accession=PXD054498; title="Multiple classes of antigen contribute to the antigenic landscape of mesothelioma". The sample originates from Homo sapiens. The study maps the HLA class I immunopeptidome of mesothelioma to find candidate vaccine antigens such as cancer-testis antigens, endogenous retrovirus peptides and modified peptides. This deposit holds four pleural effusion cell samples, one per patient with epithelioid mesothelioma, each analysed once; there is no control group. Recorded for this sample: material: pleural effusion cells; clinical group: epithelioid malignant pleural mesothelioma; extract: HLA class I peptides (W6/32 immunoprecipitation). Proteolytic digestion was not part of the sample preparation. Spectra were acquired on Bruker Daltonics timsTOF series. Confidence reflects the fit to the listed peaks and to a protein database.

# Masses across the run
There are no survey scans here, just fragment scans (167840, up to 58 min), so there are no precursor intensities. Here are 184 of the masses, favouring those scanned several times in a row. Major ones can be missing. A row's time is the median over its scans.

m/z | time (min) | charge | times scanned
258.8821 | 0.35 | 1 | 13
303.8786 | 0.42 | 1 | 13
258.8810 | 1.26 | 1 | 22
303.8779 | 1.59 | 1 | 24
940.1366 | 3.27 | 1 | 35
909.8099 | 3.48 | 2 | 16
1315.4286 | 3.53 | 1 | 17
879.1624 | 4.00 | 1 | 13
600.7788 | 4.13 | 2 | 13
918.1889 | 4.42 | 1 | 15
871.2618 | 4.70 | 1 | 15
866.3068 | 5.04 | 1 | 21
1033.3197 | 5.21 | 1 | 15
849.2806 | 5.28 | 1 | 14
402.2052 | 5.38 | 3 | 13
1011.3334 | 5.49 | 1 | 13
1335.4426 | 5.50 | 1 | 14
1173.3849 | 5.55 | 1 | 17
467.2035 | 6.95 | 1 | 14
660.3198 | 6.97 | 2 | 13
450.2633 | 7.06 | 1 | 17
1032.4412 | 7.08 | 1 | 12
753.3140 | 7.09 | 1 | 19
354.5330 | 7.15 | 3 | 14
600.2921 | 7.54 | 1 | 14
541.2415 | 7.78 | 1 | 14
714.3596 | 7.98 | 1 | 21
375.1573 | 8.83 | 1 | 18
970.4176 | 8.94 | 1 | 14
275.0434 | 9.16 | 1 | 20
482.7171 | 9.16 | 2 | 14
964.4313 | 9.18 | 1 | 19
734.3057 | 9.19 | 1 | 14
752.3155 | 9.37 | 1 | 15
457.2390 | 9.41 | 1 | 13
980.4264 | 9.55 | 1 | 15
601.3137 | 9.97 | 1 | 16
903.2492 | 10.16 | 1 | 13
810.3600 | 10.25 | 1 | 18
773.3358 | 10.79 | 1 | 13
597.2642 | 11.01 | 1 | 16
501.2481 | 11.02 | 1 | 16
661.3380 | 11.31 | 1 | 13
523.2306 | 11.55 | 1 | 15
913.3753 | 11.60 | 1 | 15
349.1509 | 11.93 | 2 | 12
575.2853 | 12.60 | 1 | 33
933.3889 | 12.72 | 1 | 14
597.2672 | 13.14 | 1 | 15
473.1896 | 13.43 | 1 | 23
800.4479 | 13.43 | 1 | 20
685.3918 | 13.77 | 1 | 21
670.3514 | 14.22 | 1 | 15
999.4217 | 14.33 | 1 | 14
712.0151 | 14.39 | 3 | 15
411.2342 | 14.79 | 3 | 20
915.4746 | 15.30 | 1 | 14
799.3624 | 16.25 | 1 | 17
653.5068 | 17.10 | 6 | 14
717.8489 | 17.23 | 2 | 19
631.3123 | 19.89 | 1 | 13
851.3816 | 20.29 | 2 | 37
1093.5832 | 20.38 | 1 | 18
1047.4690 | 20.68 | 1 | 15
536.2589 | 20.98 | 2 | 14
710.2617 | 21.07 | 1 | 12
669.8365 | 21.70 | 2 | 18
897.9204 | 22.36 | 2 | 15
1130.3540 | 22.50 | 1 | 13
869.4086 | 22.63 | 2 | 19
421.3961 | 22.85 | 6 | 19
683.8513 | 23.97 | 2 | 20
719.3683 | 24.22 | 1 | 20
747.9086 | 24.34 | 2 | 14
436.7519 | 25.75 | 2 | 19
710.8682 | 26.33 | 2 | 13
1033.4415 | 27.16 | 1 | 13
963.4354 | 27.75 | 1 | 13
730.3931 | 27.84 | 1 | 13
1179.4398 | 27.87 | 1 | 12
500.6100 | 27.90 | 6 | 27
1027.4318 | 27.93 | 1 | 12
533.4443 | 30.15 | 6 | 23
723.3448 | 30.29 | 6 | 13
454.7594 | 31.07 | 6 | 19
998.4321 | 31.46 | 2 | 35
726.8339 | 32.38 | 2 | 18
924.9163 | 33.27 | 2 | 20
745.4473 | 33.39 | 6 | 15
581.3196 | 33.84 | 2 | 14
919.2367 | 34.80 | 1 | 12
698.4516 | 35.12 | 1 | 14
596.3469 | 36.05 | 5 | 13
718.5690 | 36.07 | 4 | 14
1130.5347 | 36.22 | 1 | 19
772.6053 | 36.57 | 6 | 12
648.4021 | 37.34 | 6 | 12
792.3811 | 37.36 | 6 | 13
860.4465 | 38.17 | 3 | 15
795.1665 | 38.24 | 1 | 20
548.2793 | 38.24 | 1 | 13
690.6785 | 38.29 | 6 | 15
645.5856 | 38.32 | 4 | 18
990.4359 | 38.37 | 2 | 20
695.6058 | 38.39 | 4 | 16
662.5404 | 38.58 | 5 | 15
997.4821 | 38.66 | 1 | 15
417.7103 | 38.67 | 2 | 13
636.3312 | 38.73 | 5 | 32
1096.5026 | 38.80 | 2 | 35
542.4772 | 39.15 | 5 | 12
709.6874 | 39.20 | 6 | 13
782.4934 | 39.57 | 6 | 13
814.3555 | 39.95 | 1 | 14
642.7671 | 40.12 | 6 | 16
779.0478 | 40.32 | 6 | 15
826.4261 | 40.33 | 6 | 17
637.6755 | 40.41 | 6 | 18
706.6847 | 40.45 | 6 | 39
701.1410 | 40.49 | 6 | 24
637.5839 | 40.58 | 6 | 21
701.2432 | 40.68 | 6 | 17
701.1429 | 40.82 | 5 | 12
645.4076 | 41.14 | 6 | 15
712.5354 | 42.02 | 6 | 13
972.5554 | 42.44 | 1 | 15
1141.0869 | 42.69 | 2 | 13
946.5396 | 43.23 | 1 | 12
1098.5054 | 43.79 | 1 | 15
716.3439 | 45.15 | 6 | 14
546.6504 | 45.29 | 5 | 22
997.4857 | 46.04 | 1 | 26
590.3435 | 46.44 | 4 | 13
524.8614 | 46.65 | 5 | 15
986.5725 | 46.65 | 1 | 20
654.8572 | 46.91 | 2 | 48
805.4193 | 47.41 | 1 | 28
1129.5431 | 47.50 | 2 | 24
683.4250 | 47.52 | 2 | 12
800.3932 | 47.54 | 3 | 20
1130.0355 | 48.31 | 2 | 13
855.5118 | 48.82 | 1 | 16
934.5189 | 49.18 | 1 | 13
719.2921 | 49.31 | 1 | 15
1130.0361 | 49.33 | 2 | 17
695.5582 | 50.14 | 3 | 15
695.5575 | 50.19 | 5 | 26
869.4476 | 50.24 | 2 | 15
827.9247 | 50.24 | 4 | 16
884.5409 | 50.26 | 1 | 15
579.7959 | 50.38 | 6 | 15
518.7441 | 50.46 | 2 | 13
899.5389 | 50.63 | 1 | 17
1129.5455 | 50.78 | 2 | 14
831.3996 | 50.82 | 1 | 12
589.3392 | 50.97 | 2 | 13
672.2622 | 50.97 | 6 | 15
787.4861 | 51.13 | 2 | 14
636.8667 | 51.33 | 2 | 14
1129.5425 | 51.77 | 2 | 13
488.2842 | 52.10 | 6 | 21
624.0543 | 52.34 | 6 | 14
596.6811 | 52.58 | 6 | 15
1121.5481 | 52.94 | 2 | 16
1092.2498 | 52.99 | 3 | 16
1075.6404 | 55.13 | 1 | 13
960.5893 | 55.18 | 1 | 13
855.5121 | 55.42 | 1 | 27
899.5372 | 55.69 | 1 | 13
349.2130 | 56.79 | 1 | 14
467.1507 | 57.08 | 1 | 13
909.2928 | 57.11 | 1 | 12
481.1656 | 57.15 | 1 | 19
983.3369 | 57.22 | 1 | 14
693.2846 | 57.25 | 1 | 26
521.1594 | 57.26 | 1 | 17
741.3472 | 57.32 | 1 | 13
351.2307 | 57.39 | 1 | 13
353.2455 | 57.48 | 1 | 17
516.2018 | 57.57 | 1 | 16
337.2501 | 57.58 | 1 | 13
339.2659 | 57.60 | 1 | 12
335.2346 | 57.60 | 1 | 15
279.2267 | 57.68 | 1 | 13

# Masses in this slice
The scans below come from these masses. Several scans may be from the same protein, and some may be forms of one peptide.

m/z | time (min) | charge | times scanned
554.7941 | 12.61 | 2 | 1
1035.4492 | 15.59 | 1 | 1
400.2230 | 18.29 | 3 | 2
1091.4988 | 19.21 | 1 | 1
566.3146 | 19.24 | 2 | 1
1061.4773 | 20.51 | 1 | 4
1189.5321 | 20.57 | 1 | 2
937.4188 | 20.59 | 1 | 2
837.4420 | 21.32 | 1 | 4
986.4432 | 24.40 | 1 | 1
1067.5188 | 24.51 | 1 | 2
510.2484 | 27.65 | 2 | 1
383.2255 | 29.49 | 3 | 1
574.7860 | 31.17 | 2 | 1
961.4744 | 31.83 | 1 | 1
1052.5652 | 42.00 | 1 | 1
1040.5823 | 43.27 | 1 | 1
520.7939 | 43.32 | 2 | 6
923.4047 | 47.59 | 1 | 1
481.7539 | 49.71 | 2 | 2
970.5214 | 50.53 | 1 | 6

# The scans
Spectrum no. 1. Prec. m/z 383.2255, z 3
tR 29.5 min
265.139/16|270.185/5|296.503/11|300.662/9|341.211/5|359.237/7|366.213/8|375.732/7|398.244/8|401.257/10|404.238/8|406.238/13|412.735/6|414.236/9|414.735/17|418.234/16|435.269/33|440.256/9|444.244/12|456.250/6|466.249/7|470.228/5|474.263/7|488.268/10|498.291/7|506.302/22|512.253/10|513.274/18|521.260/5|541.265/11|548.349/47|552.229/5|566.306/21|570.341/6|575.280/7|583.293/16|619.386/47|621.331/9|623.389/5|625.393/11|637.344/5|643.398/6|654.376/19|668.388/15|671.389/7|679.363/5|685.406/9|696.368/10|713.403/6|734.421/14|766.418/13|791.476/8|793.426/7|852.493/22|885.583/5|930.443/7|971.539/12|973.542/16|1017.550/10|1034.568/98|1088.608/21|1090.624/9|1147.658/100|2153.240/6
ID: RRTDALRFL
Posterior probability: 0.99
Assigned peaks: 265.139 b4++, 300.662 b5++, 418.234 y7++, 435.269 y3, 456.250 int(DALR), 512.253 b4-NH3, 548.349 y4, 583.293 b5-NH3, 619.386 y5, 685.406 a6, 696.368 b6-NH3, 713.403 b6, 734.421 y6, 852.493 b7-NH3, 973.542 y8-H2O, 1147.658 prec

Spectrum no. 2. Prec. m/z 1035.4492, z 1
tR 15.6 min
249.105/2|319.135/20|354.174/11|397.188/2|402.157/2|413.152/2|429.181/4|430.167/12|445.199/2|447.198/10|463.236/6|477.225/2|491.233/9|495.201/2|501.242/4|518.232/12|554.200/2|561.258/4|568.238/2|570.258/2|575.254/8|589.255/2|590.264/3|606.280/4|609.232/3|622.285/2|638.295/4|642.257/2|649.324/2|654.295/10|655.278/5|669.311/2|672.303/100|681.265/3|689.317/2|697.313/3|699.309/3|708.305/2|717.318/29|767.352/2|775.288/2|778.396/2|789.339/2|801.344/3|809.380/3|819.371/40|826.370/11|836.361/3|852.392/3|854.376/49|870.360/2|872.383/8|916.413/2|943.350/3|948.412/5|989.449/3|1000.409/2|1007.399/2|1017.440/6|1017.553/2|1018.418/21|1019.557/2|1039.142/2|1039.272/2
ID: SEFPGAQHY
Posterior probability: 0.99
Assigned peaks: 319.135 y2, 354.174 int(PGAQ), 429.181 y3-H2O, 447.198 y3, 491.233 int(PGAQH), 518.232 b5, 561.258 a6, 575.254 y5, 589.255 b6, 655.278 y6-NH3, 672.303 y6, 689.317 a7, 699.309 b7-H2O, 717.318 b7, 819.371 y7, 826.370 a8, 836.361 b8-H2O, 854.376 b8, 948.412 y8, 1017.440 prec-H2O, 1018.418 prec-NH3

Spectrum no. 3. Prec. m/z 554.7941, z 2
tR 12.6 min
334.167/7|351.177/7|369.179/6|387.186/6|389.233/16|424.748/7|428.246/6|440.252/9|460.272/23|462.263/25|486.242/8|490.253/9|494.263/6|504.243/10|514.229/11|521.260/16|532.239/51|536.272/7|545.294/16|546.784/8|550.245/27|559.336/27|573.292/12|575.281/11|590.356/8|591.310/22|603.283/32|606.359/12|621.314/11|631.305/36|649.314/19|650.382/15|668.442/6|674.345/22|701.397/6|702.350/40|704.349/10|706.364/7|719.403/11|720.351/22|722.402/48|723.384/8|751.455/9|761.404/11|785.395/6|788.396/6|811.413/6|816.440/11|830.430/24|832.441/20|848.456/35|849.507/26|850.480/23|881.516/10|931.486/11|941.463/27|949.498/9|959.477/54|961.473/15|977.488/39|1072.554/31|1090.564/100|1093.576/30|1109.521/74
ID: EEKYVAKEL
Posterior probability: 0.99
Assigned peaks: 369.179 b3-H2O, 387.186 b3, 389.233 y3, 428.246 int(VAKE), 460.272 y4, 462.263 int(KYVA), 532.239 b4-H2O, 550.245 b4, 559.336 y5, 621.314 a5, 631.305 b5-H2O, 649.314 b5, 702.350 b6-H2O, 720.351 b6, 722.402 y6, 830.430 b7-H2O, 848.456 b7, 949.498 a8, 959.477 b8-H2O, 977.488 b8

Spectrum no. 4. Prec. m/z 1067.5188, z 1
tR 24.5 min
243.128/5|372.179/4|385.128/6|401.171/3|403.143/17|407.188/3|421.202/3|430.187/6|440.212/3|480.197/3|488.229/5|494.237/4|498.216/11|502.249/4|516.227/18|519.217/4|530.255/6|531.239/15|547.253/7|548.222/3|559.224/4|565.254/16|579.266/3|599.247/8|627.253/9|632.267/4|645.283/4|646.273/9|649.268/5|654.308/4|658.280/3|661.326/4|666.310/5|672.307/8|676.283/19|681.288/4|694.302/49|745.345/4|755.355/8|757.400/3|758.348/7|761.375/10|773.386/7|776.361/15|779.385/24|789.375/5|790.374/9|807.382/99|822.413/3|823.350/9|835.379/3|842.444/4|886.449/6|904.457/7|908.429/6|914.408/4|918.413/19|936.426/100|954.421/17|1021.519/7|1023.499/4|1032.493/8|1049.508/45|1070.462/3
ID: YKDGTELEL
Posterior probability: 0.99
Assigned peaks: 243.128 y2-H2O, 372.179 int(ELE), 403.143 int(DGTE), 407.188 b3, 547.253 b5-H2O, 548.222 b5-NH3, 565.254 b5, 661.326 y6, 666.310 a6, 676.283 b6-H2O, 694.302 b6, 758.348 y7-H2O, 776.361 y7, 779.385 a7, 789.375 b7-H2O, 807.382 b7, 886.449 y8-H2O, 904.457 y8, 908.429 a8, 918.413 b8-H2O, 936.426 b8, 1049.508 prec-H2O

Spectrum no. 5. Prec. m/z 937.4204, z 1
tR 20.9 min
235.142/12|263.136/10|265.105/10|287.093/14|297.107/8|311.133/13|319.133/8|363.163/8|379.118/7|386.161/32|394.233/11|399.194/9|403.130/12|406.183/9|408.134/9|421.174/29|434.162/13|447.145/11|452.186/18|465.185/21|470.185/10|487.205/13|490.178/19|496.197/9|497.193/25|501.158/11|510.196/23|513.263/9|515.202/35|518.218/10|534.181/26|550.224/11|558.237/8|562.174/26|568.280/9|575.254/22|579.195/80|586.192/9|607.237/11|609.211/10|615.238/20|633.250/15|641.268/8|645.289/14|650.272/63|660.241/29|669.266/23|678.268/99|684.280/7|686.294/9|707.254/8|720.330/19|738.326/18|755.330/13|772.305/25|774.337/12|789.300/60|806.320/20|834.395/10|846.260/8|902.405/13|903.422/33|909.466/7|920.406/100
ID: YEDGNVQL
Posterior probability: 0.90
Assigned peaks: 287.093 int(DGN), 386.161 int(DGNV), 399.194 int(GNVQ), 408.134 b3, 447.145 b4-H2O, 513.263 y5-NH3, 562.174 b5-NH3, 579.195 b5, 650.272 a6, 678.268 b6, 789.300 b7-NH3, 806.320 b7

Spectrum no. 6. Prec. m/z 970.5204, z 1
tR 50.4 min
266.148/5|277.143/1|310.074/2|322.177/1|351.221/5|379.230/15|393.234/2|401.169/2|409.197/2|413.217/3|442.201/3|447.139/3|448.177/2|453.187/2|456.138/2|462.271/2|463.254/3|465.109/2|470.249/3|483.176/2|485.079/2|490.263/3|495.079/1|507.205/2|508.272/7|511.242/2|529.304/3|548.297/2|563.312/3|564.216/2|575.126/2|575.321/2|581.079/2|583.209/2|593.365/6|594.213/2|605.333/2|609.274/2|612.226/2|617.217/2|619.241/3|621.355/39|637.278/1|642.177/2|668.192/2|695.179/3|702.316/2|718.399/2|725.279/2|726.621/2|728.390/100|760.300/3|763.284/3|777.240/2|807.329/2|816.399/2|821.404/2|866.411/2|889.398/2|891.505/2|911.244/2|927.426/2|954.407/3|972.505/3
ID: ELPPALPSF
Posterior probability: 0.98
Assigned peaks: 266.148 int(PPA), 379.230 int(LPPA), 463.254 y4, 490.263 b5-H2O, 508.272 b5, 563.312 int(PPALPS), 593.365 a6, 621.355 b6, 718.399 b7, 728.390 y7

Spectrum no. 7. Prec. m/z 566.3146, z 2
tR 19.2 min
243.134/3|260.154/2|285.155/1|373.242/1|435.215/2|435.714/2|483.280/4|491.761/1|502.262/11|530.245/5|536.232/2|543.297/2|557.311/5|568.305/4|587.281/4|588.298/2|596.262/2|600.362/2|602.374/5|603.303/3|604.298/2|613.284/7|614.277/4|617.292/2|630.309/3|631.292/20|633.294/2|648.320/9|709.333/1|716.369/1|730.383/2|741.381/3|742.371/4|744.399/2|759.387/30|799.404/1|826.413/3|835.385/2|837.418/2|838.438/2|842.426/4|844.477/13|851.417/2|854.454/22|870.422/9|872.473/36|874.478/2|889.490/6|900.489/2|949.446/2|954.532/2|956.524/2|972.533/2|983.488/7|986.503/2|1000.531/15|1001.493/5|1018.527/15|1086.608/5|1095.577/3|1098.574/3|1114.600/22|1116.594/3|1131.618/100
ID: QRNMTKLQL
Posterior probability: 0.99
Assigned peaks: 243.134 y2-NH3, 260.154 y2, 373.242 y3, 491.761 b8-H2O++, 530.245 b4, 557.311 prec-H2O++, 602.374 y5, 603.303 a5, 604.298 a5 iso1, 613.284 b5-H2O, 614.277 b5-NH3, 631.292 b5, 741.381 b6-H2O, 742.371 b6-NH3, 759.387 b6, 844.477 a7, 854.454 b7-H2O, 872.473 b7, 972.533 a8, 983.488 b8-NH3, 1000.531 b8, 1131.618 prec

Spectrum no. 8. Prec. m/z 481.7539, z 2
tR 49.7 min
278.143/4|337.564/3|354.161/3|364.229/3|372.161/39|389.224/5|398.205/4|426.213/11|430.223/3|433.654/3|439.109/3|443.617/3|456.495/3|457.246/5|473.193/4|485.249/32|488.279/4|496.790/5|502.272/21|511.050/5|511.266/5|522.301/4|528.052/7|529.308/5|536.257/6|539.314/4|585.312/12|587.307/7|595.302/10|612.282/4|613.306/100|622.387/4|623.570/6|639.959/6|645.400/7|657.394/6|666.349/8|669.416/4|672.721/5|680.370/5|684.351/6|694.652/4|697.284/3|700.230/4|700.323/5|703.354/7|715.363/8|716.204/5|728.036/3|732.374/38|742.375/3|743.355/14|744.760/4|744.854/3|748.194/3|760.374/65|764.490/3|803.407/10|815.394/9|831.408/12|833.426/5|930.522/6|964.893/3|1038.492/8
ID: SHFLQFAL
Posterior probability: 0.98
Assigned peaks: 372.161 b3, 457.246 a4, 485.249 b4, 585.312 a5, 595.302 b5-H2O, 613.306 b5, 732.374 a6, 743.355 b6-NH3, 760.374 b6, 803.407 a7, 831.408 b7

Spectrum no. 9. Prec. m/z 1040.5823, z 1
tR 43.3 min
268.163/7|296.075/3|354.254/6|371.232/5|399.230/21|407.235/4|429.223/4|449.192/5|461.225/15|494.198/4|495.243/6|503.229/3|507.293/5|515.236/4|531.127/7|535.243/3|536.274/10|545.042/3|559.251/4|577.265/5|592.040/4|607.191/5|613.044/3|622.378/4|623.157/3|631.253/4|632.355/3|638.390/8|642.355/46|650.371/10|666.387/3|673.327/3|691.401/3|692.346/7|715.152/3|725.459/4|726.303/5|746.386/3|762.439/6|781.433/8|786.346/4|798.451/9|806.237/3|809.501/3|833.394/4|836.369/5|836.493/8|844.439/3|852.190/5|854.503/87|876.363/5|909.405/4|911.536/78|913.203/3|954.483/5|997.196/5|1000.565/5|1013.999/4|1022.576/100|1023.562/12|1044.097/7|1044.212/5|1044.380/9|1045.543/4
ID: ELRPGLIGW
Posterior probability: 0.98
Assigned peaks: 268.163 int(PGL), 371.232 a3, 399.230 b3, 536.274 b5-NH3, 638.390 a6, 642.355 y6, 666.387 b6, 762.439 b7-NH3, 781.433 y7-NH3, 798.451 y7, 836.493 b8, 911.536 y8, 1022.576 prec-H2O, 1023.562 prec-NH3

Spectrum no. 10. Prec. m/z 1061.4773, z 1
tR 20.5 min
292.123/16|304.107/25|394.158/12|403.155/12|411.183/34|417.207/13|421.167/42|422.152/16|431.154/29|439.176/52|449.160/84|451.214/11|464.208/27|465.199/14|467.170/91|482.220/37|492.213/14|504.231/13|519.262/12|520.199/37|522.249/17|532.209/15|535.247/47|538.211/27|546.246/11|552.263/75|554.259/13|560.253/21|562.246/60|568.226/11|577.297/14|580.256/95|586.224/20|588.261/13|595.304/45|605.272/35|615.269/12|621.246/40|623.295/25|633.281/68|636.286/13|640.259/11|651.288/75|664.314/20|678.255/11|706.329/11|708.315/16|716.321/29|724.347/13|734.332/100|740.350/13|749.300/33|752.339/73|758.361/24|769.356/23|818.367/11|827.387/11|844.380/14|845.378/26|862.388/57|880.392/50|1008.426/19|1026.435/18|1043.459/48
ID: ESSYIATQY
Posterior probability: 0.99
Assigned peaks: 292.123 y2-H2O, 304.107 b3, 411.183 y3, 439.176 a4, 449.160 b4-H2O, 451.214 int(SSYI), 464.208 y4-H2O, 465.199 y4-NH3, 467.170 b4, 482.220 y4, 552.263 a5, 562.246 b5-H2O, 577.297 y5-H2O, 580.256 b5, 595.304 y5, 623.295 a6, 633.281 b6-H2O, 651.288 b6, 724.347 a7, 734.332 b7-H2O, 740.350 y6-H2O, 752.339 b7, 758.361 y6, 827.387 y7-H2O, 845.378 y7, 862.388 b8-H2O, 880.392 b8, 1043.459 prec-H2O

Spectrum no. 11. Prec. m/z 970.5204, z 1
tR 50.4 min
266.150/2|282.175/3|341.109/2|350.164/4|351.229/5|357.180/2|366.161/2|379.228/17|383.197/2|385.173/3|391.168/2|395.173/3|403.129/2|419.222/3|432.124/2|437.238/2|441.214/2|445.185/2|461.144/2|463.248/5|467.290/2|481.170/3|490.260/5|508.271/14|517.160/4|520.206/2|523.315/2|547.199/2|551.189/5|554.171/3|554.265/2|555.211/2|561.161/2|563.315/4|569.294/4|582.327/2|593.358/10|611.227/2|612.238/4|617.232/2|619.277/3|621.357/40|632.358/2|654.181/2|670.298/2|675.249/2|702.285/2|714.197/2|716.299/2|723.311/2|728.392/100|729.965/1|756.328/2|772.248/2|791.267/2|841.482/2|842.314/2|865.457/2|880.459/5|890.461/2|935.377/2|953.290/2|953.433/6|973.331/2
The same precursor as scan 6 and at about the same time. Recurring here: scan 6's b5, b6, y4 and y7.
ID: ELPPALPSF
Posterior probability: 0.99
Assigned peaks: 266.150 int(PPA), 282.175 int(PAL), 350.164 y3, 379.228 int(LPPA), 419.222 b4-H2O, 437.238 b4, 463.248 y4, 490.260 b5-H2O, 508.271 b5, 563.315 int(PPALPS), 593.358 a6, 621.357 b6, 728.392 y7, 841.482 y8

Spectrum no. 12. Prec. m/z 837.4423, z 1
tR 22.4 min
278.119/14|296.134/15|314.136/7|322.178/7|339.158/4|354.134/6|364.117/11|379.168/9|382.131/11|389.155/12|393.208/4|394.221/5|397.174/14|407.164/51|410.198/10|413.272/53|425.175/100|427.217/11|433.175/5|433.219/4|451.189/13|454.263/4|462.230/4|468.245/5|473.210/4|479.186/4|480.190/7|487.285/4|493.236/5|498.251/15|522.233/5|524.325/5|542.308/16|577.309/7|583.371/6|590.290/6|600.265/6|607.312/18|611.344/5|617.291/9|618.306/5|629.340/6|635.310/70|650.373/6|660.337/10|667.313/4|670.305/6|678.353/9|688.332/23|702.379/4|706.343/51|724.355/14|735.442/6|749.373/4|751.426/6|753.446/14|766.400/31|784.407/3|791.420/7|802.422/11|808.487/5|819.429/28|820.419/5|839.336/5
ID: AHSEPLAL
Posterior probability: 0.99
Assigned peaks: 296.134 b3, 314.136 int(SEP), 354.134 int(HSE), 397.174 a4, 407.164 b4-H2O, 413.272 y4, 425.175 b4, 427.217 int(SEPL), 451.189 int(HSEP), 522.233 b5, 542.308 y5, 607.312 a6, 611.344 y6-H2O, 617.291 b6-H2O, 629.340 y6, 635.310 b6, 678.353 a7, 688.332 b7-H2O, 706.343 b7, 766.400 y7, 819.429 prec-H2O, 820.419 prec-NH3

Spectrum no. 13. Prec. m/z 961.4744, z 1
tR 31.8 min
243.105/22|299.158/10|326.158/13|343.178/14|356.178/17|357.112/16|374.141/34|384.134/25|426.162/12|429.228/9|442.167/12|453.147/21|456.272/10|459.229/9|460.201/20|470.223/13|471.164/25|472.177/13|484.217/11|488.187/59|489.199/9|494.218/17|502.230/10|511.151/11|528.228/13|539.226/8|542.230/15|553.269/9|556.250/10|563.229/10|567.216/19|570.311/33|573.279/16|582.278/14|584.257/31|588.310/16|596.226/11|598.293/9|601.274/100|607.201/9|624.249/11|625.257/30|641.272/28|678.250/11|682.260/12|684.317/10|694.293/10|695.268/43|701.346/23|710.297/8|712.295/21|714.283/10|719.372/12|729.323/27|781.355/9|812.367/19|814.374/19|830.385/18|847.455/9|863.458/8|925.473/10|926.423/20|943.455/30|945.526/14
ID: NQMNLGATL
Posterior probability: 0.99
Assigned peaks: 243.105 b2, 374.141 b3, 456.272 y5-H2O, 460.201 a4, 471.164 b4-NH3, 488.187 b4, 489.199 b4 iso1, 570.311 y6-H2O, 573.279 a5, 584.257 b5-NH3, 588.310 y6, 601.274 b5, 641.272 b6-NH3, 701.346 y7-H2O, 712.295 b7-NH3, 719.372 y7, 729.323 b7, 812.367 b8-H2O, 830.385 b8, 847.455 y8, 943.455 prec-H2O

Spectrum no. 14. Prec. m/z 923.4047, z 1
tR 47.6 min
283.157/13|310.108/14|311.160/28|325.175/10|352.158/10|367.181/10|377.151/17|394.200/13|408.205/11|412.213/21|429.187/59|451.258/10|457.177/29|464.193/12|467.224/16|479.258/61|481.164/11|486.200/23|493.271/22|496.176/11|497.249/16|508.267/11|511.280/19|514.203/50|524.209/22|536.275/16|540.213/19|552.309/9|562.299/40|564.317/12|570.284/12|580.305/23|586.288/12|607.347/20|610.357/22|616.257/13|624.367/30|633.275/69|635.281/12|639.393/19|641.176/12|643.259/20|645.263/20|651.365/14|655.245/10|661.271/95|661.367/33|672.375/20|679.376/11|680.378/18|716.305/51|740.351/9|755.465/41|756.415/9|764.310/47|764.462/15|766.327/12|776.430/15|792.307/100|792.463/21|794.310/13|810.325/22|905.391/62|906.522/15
ID: HDGFGFML
Posterior probability: 0.99
Assigned peaks: 310.108 b3, 352.158 int(FGF), 429.187 a4, 457.177 b4, 467.224 y4, 486.200 a5, 496.176 b5-H2O, 514.203 b5, 633.275 a6, 643.259 b6-H2O, 661.271 b6, 764.310 a7, 792.307 b7, 905.391 prec-H2O

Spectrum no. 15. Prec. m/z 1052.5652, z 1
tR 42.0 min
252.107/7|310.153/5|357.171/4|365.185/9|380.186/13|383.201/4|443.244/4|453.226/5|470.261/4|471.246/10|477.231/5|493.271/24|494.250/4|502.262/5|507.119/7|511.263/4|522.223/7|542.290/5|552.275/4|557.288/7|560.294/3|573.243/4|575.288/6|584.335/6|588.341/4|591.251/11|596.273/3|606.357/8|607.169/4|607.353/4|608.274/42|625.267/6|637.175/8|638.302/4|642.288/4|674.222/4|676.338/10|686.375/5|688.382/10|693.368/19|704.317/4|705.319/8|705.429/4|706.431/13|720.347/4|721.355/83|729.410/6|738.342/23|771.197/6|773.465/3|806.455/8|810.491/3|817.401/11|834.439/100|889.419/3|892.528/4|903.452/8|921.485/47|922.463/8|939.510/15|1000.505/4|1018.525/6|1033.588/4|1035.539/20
ID: NHIQDLISL
Posterior probability: 0.99
Assigned peaks: 252.107 b2, 357.171 int(IQD), 365.185 b3, 470.261 int(IQDL), 591.251 b5-NH3, 608.274 b5, 688.382 y6, 693.368 a6, 721.355 b6, 806.455 a7, 834.439 b7, 903.452 b8-H2O, 1035.539 prec-NH3
Another precursor seems to contribute: THALEWPSL, charge 1, m/z 1053.53; its peaks: 310.153 b3, 502.262 y4, 552.275 b5, 738.342 b6

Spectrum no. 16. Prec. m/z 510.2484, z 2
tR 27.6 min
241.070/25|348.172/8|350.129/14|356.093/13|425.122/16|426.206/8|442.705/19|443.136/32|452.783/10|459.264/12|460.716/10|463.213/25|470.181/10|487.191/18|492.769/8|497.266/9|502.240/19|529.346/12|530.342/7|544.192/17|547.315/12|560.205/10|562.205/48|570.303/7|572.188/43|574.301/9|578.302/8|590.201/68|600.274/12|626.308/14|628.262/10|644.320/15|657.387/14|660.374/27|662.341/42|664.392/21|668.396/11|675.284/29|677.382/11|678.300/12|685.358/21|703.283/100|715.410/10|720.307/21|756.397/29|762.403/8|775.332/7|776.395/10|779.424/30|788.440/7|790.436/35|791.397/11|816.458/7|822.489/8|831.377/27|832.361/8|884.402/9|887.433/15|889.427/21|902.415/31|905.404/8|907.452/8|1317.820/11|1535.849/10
ID: CHDSFLKAV
Posterior probability: 0.99
Assigned peaks: 241.070 b2, 350.129 int(DSF), 356.093 b3, 425.122 b4-H2O, 442.705 b8-H2O++, 443.136 b4, 463.213 int(DSFL), 487.191 int(HDSF), 562.205 a5, 572.188 b5-H2O, 590.201 b5, 664.392 y6, 675.284 a6, 703.283 b6, 762.403 y7-NH3, 779.424 y7, 831.377 b7, 884.402 b8-H2O, 902.415 b8

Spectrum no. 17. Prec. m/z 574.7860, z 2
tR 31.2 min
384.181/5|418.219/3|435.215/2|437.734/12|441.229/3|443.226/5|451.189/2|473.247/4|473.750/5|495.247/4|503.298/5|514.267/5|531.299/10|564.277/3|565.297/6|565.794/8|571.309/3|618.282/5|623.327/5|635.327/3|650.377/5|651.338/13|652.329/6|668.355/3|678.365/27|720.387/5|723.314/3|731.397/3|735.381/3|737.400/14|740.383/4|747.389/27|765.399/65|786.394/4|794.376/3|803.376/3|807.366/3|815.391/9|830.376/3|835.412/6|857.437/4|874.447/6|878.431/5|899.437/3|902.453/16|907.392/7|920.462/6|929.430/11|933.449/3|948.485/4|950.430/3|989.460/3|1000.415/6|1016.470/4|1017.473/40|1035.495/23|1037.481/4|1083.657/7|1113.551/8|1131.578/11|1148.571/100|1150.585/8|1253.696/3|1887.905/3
ID: NRFIFSHDL
Posterior probability: 0.90
Assigned peaks: 384.181 y3, 418.219 b3, 503.298 a4, 514.267 b4-NH3, 531.299 b4, 565.794 prec-H2O++, 618.282 y5, 650.377 a5, 678.365 b5, 737.400 a6, 747.389 b6-H2O, 765.399 b6, 874.447 a7, 878.431 y7, 902.453 b7, 1017.473 b8, 1148.571 prec

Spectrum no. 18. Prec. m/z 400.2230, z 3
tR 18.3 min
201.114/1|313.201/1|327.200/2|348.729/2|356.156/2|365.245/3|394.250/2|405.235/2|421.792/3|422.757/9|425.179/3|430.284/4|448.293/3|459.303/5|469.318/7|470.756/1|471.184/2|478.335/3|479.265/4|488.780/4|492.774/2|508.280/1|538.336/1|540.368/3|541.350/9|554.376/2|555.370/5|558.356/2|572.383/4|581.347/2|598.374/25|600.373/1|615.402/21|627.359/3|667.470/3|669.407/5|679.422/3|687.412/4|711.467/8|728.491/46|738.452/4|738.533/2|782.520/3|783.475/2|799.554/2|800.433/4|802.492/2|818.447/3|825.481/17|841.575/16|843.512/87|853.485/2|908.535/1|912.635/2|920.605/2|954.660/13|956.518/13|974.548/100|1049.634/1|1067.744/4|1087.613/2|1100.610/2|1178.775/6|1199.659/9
ID: (pyro)-QLMREQRVR
Posterior probability: 0.35
Runners-up: ITPSKSSPVPVS, probability 0.05; anything else, probability 0.60
Another sequence also explains some of the peaks.
Assigned peaks under the best match: 356.156 b3, 430.284 y3, 479.265 y7-NH3++, 541.350 y4-NH3, 558.356 y4, 669.407 y5-H2O, 687.412 y5, 825.481 y6-H2O, 843.512 y6, 956.518 y7-H2O, 974.548 y7, 1087.613 y8

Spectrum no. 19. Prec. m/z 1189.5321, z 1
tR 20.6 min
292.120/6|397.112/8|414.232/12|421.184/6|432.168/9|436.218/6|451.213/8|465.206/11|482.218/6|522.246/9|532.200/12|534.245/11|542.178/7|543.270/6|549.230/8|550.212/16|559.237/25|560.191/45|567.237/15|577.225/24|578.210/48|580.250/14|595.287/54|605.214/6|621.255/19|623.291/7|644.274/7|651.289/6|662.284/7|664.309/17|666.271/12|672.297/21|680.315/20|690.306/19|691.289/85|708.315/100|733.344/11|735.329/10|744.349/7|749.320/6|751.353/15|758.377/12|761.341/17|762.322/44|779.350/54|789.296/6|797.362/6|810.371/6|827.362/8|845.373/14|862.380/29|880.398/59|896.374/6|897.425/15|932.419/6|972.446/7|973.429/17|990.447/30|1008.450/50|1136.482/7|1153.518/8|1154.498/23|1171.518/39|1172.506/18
Compared with scan 10, this peptide measures about 128.05 Da heavier. Recurring here: that scan's y4, y6 and y7. Shifted by that mass: that scan's b3 to 432.168 (b4 here), b5 to 708.315 (b6 here), b6 to 779.350 (b7 here), b7 to 880.398 (b8 here), b8 to 1008.450 (b9 here).
ID: QESSYIATQY
Posterior probability: 0.99
Assigned peaks: 414.232 int(IATQ), 432.168 b4, 451.213 int(SSYI), 482.218 y4, 577.225 b5-H2O, 578.210 b5-NH3, 595.287 y5, 680.315 a6, 690.306 b6-H2O, 691.289 b6-NH3, 708.315 b6, 751.353 a7, 758.377 y6, 761.341 b7-H2O, 762.322 b7-NH3, 779.350 b7, 827.362 y7-H2O, 845.373 y7, 862.380 b8-H2O, 880.398 b8, 932.419 y8, 990.447 b9-H2O, 1008.450 b9, 1171.518 prec-H2O, 1172.506 prec-NH3

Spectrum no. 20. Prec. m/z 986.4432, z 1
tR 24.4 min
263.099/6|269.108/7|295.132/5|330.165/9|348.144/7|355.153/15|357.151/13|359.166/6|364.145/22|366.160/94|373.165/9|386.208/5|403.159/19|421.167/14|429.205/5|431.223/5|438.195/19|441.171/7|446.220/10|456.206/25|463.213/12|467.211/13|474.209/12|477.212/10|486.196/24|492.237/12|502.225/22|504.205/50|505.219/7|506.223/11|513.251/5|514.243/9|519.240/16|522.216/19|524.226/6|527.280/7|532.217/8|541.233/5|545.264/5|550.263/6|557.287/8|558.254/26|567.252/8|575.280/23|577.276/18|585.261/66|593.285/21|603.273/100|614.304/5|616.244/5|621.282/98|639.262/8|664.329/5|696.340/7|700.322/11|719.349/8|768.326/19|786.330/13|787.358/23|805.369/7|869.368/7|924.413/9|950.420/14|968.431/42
ID: VTFDGTPSY
Posterior probability: 0.99
Assigned peaks: 263.099 int(FD), 269.108 y2, 364.145 int(TFD), 366.160 y3, 421.167 int(TFDG), 463.213 b4, 467.211 y4, 502.225 b5-H2O, 506.223 y5-H2O, 524.226 y5, 593.285 a6, 603.273 b6-H2O, 621.282 b6, 639.262 y6, 700.322 b7-H2O, 768.326 y7-H2O, 786.330 y7, 787.358 b8-H2O, 805.369 b8, 869.368 y8-H2O, 968.431 prec-H2O

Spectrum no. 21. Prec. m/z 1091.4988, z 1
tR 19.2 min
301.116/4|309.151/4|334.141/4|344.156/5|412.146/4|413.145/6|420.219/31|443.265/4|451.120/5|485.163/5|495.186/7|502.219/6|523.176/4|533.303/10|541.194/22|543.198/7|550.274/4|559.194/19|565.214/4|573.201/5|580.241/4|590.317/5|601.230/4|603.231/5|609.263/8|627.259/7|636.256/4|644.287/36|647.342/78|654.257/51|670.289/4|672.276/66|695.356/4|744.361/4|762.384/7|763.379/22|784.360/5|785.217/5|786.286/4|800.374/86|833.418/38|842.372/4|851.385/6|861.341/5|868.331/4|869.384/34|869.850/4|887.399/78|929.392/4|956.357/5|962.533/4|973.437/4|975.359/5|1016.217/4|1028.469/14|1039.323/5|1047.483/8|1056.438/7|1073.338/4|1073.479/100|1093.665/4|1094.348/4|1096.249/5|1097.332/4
ID: EEADGGLKSW
Posterior probability: 0.99
Assigned peaks: 301.116 int(ADGG), 420.219 y3, 533.303 y4, 541.194 b6-H2O, 559.194 b6, 590.317 y5, 644.287 a7, 647.342 y6, 654.257 b7-H2O, 672.276 b7, 744.361 y7-H2O, 762.384 y7, 800.374 b8, 833.418 y8, 869.384 b9-H2O, 887.399 b9, 1073.479 prec-H2O

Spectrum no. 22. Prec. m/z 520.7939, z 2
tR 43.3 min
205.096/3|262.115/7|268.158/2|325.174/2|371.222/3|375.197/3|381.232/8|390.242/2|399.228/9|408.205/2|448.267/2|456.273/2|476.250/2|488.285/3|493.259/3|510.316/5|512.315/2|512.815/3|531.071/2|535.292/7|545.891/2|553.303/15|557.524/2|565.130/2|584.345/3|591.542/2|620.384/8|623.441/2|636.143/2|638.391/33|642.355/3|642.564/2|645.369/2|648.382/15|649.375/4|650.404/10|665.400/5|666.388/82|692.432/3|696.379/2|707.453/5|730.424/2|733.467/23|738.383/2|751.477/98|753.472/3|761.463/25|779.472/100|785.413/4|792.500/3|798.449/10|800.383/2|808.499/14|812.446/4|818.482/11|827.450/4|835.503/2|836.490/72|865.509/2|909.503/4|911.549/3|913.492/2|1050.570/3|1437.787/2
Same neutral mass as scan 9, in a different charge state and at about the same time. The peaks in common include scan 9's b3, b6, b8, y6, y7 and y8.
ID: ELRPGLIGW
Posterior probability: 0.99
Assigned peaks: 205.096 y1, 262.115 y2, 268.158 b5-H2O++, 375.197 y3, 381.232 b3-H2O, 390.242 b7++, 399.228 b3, 456.273 y8++, 488.285 y4, 535.292 b5-H2O, 553.303 b5, 638.391 a6, 642.355 y6, 648.382 b6-H2O, 649.375 b6-NH3, 666.388 b6, 751.477 a7, 761.463 b7-H2O, 779.472 b7, 798.449 y7, 808.499 a8, 818.482 b8-H2O, 836.490 b8, 911.549 y8

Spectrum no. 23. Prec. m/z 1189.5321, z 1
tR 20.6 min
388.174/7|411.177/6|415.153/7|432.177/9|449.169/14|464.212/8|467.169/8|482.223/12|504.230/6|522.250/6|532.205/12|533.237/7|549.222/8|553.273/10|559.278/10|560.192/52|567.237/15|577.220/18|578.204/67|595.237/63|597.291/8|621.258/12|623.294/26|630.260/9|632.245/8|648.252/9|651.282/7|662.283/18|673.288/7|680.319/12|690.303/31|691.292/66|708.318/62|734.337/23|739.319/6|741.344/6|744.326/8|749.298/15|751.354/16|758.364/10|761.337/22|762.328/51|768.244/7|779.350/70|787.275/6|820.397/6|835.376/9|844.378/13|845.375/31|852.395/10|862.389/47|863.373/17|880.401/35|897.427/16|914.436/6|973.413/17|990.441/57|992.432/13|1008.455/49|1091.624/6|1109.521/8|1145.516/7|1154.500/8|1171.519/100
Same precursor as scan 19 and at about the same time. The peaks in common include that scan's b4, b6, b7, b8, b9, y4 and y6.
ID: QESSYIATQY
Posterior probability: 0.99
Assigned peaks: 411.177 y3, 432.177 b4, 464.212 y4-H2O, 467.169 int(ESSY), 482.223 y4, 567.237 a5, 577.220 b5-H2O, 578.204 b5-NH3, 595.237 b5, 680.319 a6, 690.303 b6-H2O, 691.292 b6-NH3, 708.318 b6, 741.344 y6-NH3, 751.354 a7, 758.364 y6, 761.337 b7-H2O, 762.328 b7-NH3, 779.350 b7, 852.395 a8, 862.389 b8-H2O, 863.373 b8-NH3, 880.401 b8, 914.436 y8-H2O, 990.441 b9-H2O, 1008.455 b9, 1171.519 prec-H2O

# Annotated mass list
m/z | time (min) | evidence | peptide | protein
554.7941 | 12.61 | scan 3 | EEKYVAKEL | LBR
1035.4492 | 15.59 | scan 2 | SEFPGAQHY | ADPGK
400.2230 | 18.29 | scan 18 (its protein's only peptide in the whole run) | (pyro)-QLMREQRVR (only a guess) | CACNA1G, if the peptide is right (rests on one peptide)
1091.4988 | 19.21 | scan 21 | EEADGGLKSW | CAPZA1
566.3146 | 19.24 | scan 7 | QRNMTKLQL | WT1
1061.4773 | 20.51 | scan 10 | ESSYIATQY | LBR
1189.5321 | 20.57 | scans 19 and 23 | QESSYIATQY | LBR
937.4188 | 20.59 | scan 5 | YEDGNVQL | CAPZA1 (or a close relative)
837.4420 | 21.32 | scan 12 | AHSEPLAL | DCAF15
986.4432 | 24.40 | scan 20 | VTFDGTPSY | WT1
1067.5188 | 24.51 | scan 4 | YKDGTELEL | LBR
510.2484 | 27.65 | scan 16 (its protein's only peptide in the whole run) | CHDSFLKAV | S100A11 (rests on one peptide)
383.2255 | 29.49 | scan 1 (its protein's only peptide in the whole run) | RRTDALRFL | INTS2 (rests on one peptide)
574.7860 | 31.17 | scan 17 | NRFIFSHDL | ADPGK
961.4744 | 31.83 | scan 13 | NQMNLGATL | WT1
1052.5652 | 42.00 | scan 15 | NHIQDLISL | HTT
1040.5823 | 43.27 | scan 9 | ELRPGLIGW | LBR (or a close relative)
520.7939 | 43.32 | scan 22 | ELRPGLIGW | LBR (or a close relative)
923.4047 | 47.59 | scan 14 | HDGFGFML | LBR (or a close relative)
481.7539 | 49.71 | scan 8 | SHFLQFAL | LBR
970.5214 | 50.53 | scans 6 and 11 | ELPPALPSF | DCAF15

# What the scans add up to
- Scans 2 and 17: 2 peptides of ADP-dependent glucokinase (ADPGK, Q9BRR6). These scans cover residues 147-155 and 227-235 of its 497 residues.
- Scans 3, 4, 8, 9, 10, 14, 19, 22 and 23: 7 peptides of Delta(14)-sterol reductase LBR (LBR, Q14739). These scans cover residues 41-49, 157-166, 184-192, 324-331, 388-396 and 449-456 of its 615 residues. 2 of the peptides could also come from a close relative.
- Scans 5 and 21: 2 peptides of F-actin-capping protein subunit alpha-1 (CAPZA1, P52907). These scans cover residues 111-120 and 199-206 of its 286 residues. 1 of the peptides could also come from a close relative.
- Scans 6, 11 and 12: 2 peptides of DDB1- and CUL4-associated factor 15 (DCAF15, Q66K64). These scans cover residues 290-298 and 357-364 of its 600 residues.
- Scans 7, 13 and 20: 3 peptides of Wilms tumor protein (WT1, P19544). These scans cover residues 152-160, 239-247 and 439-447 of its 449 residues.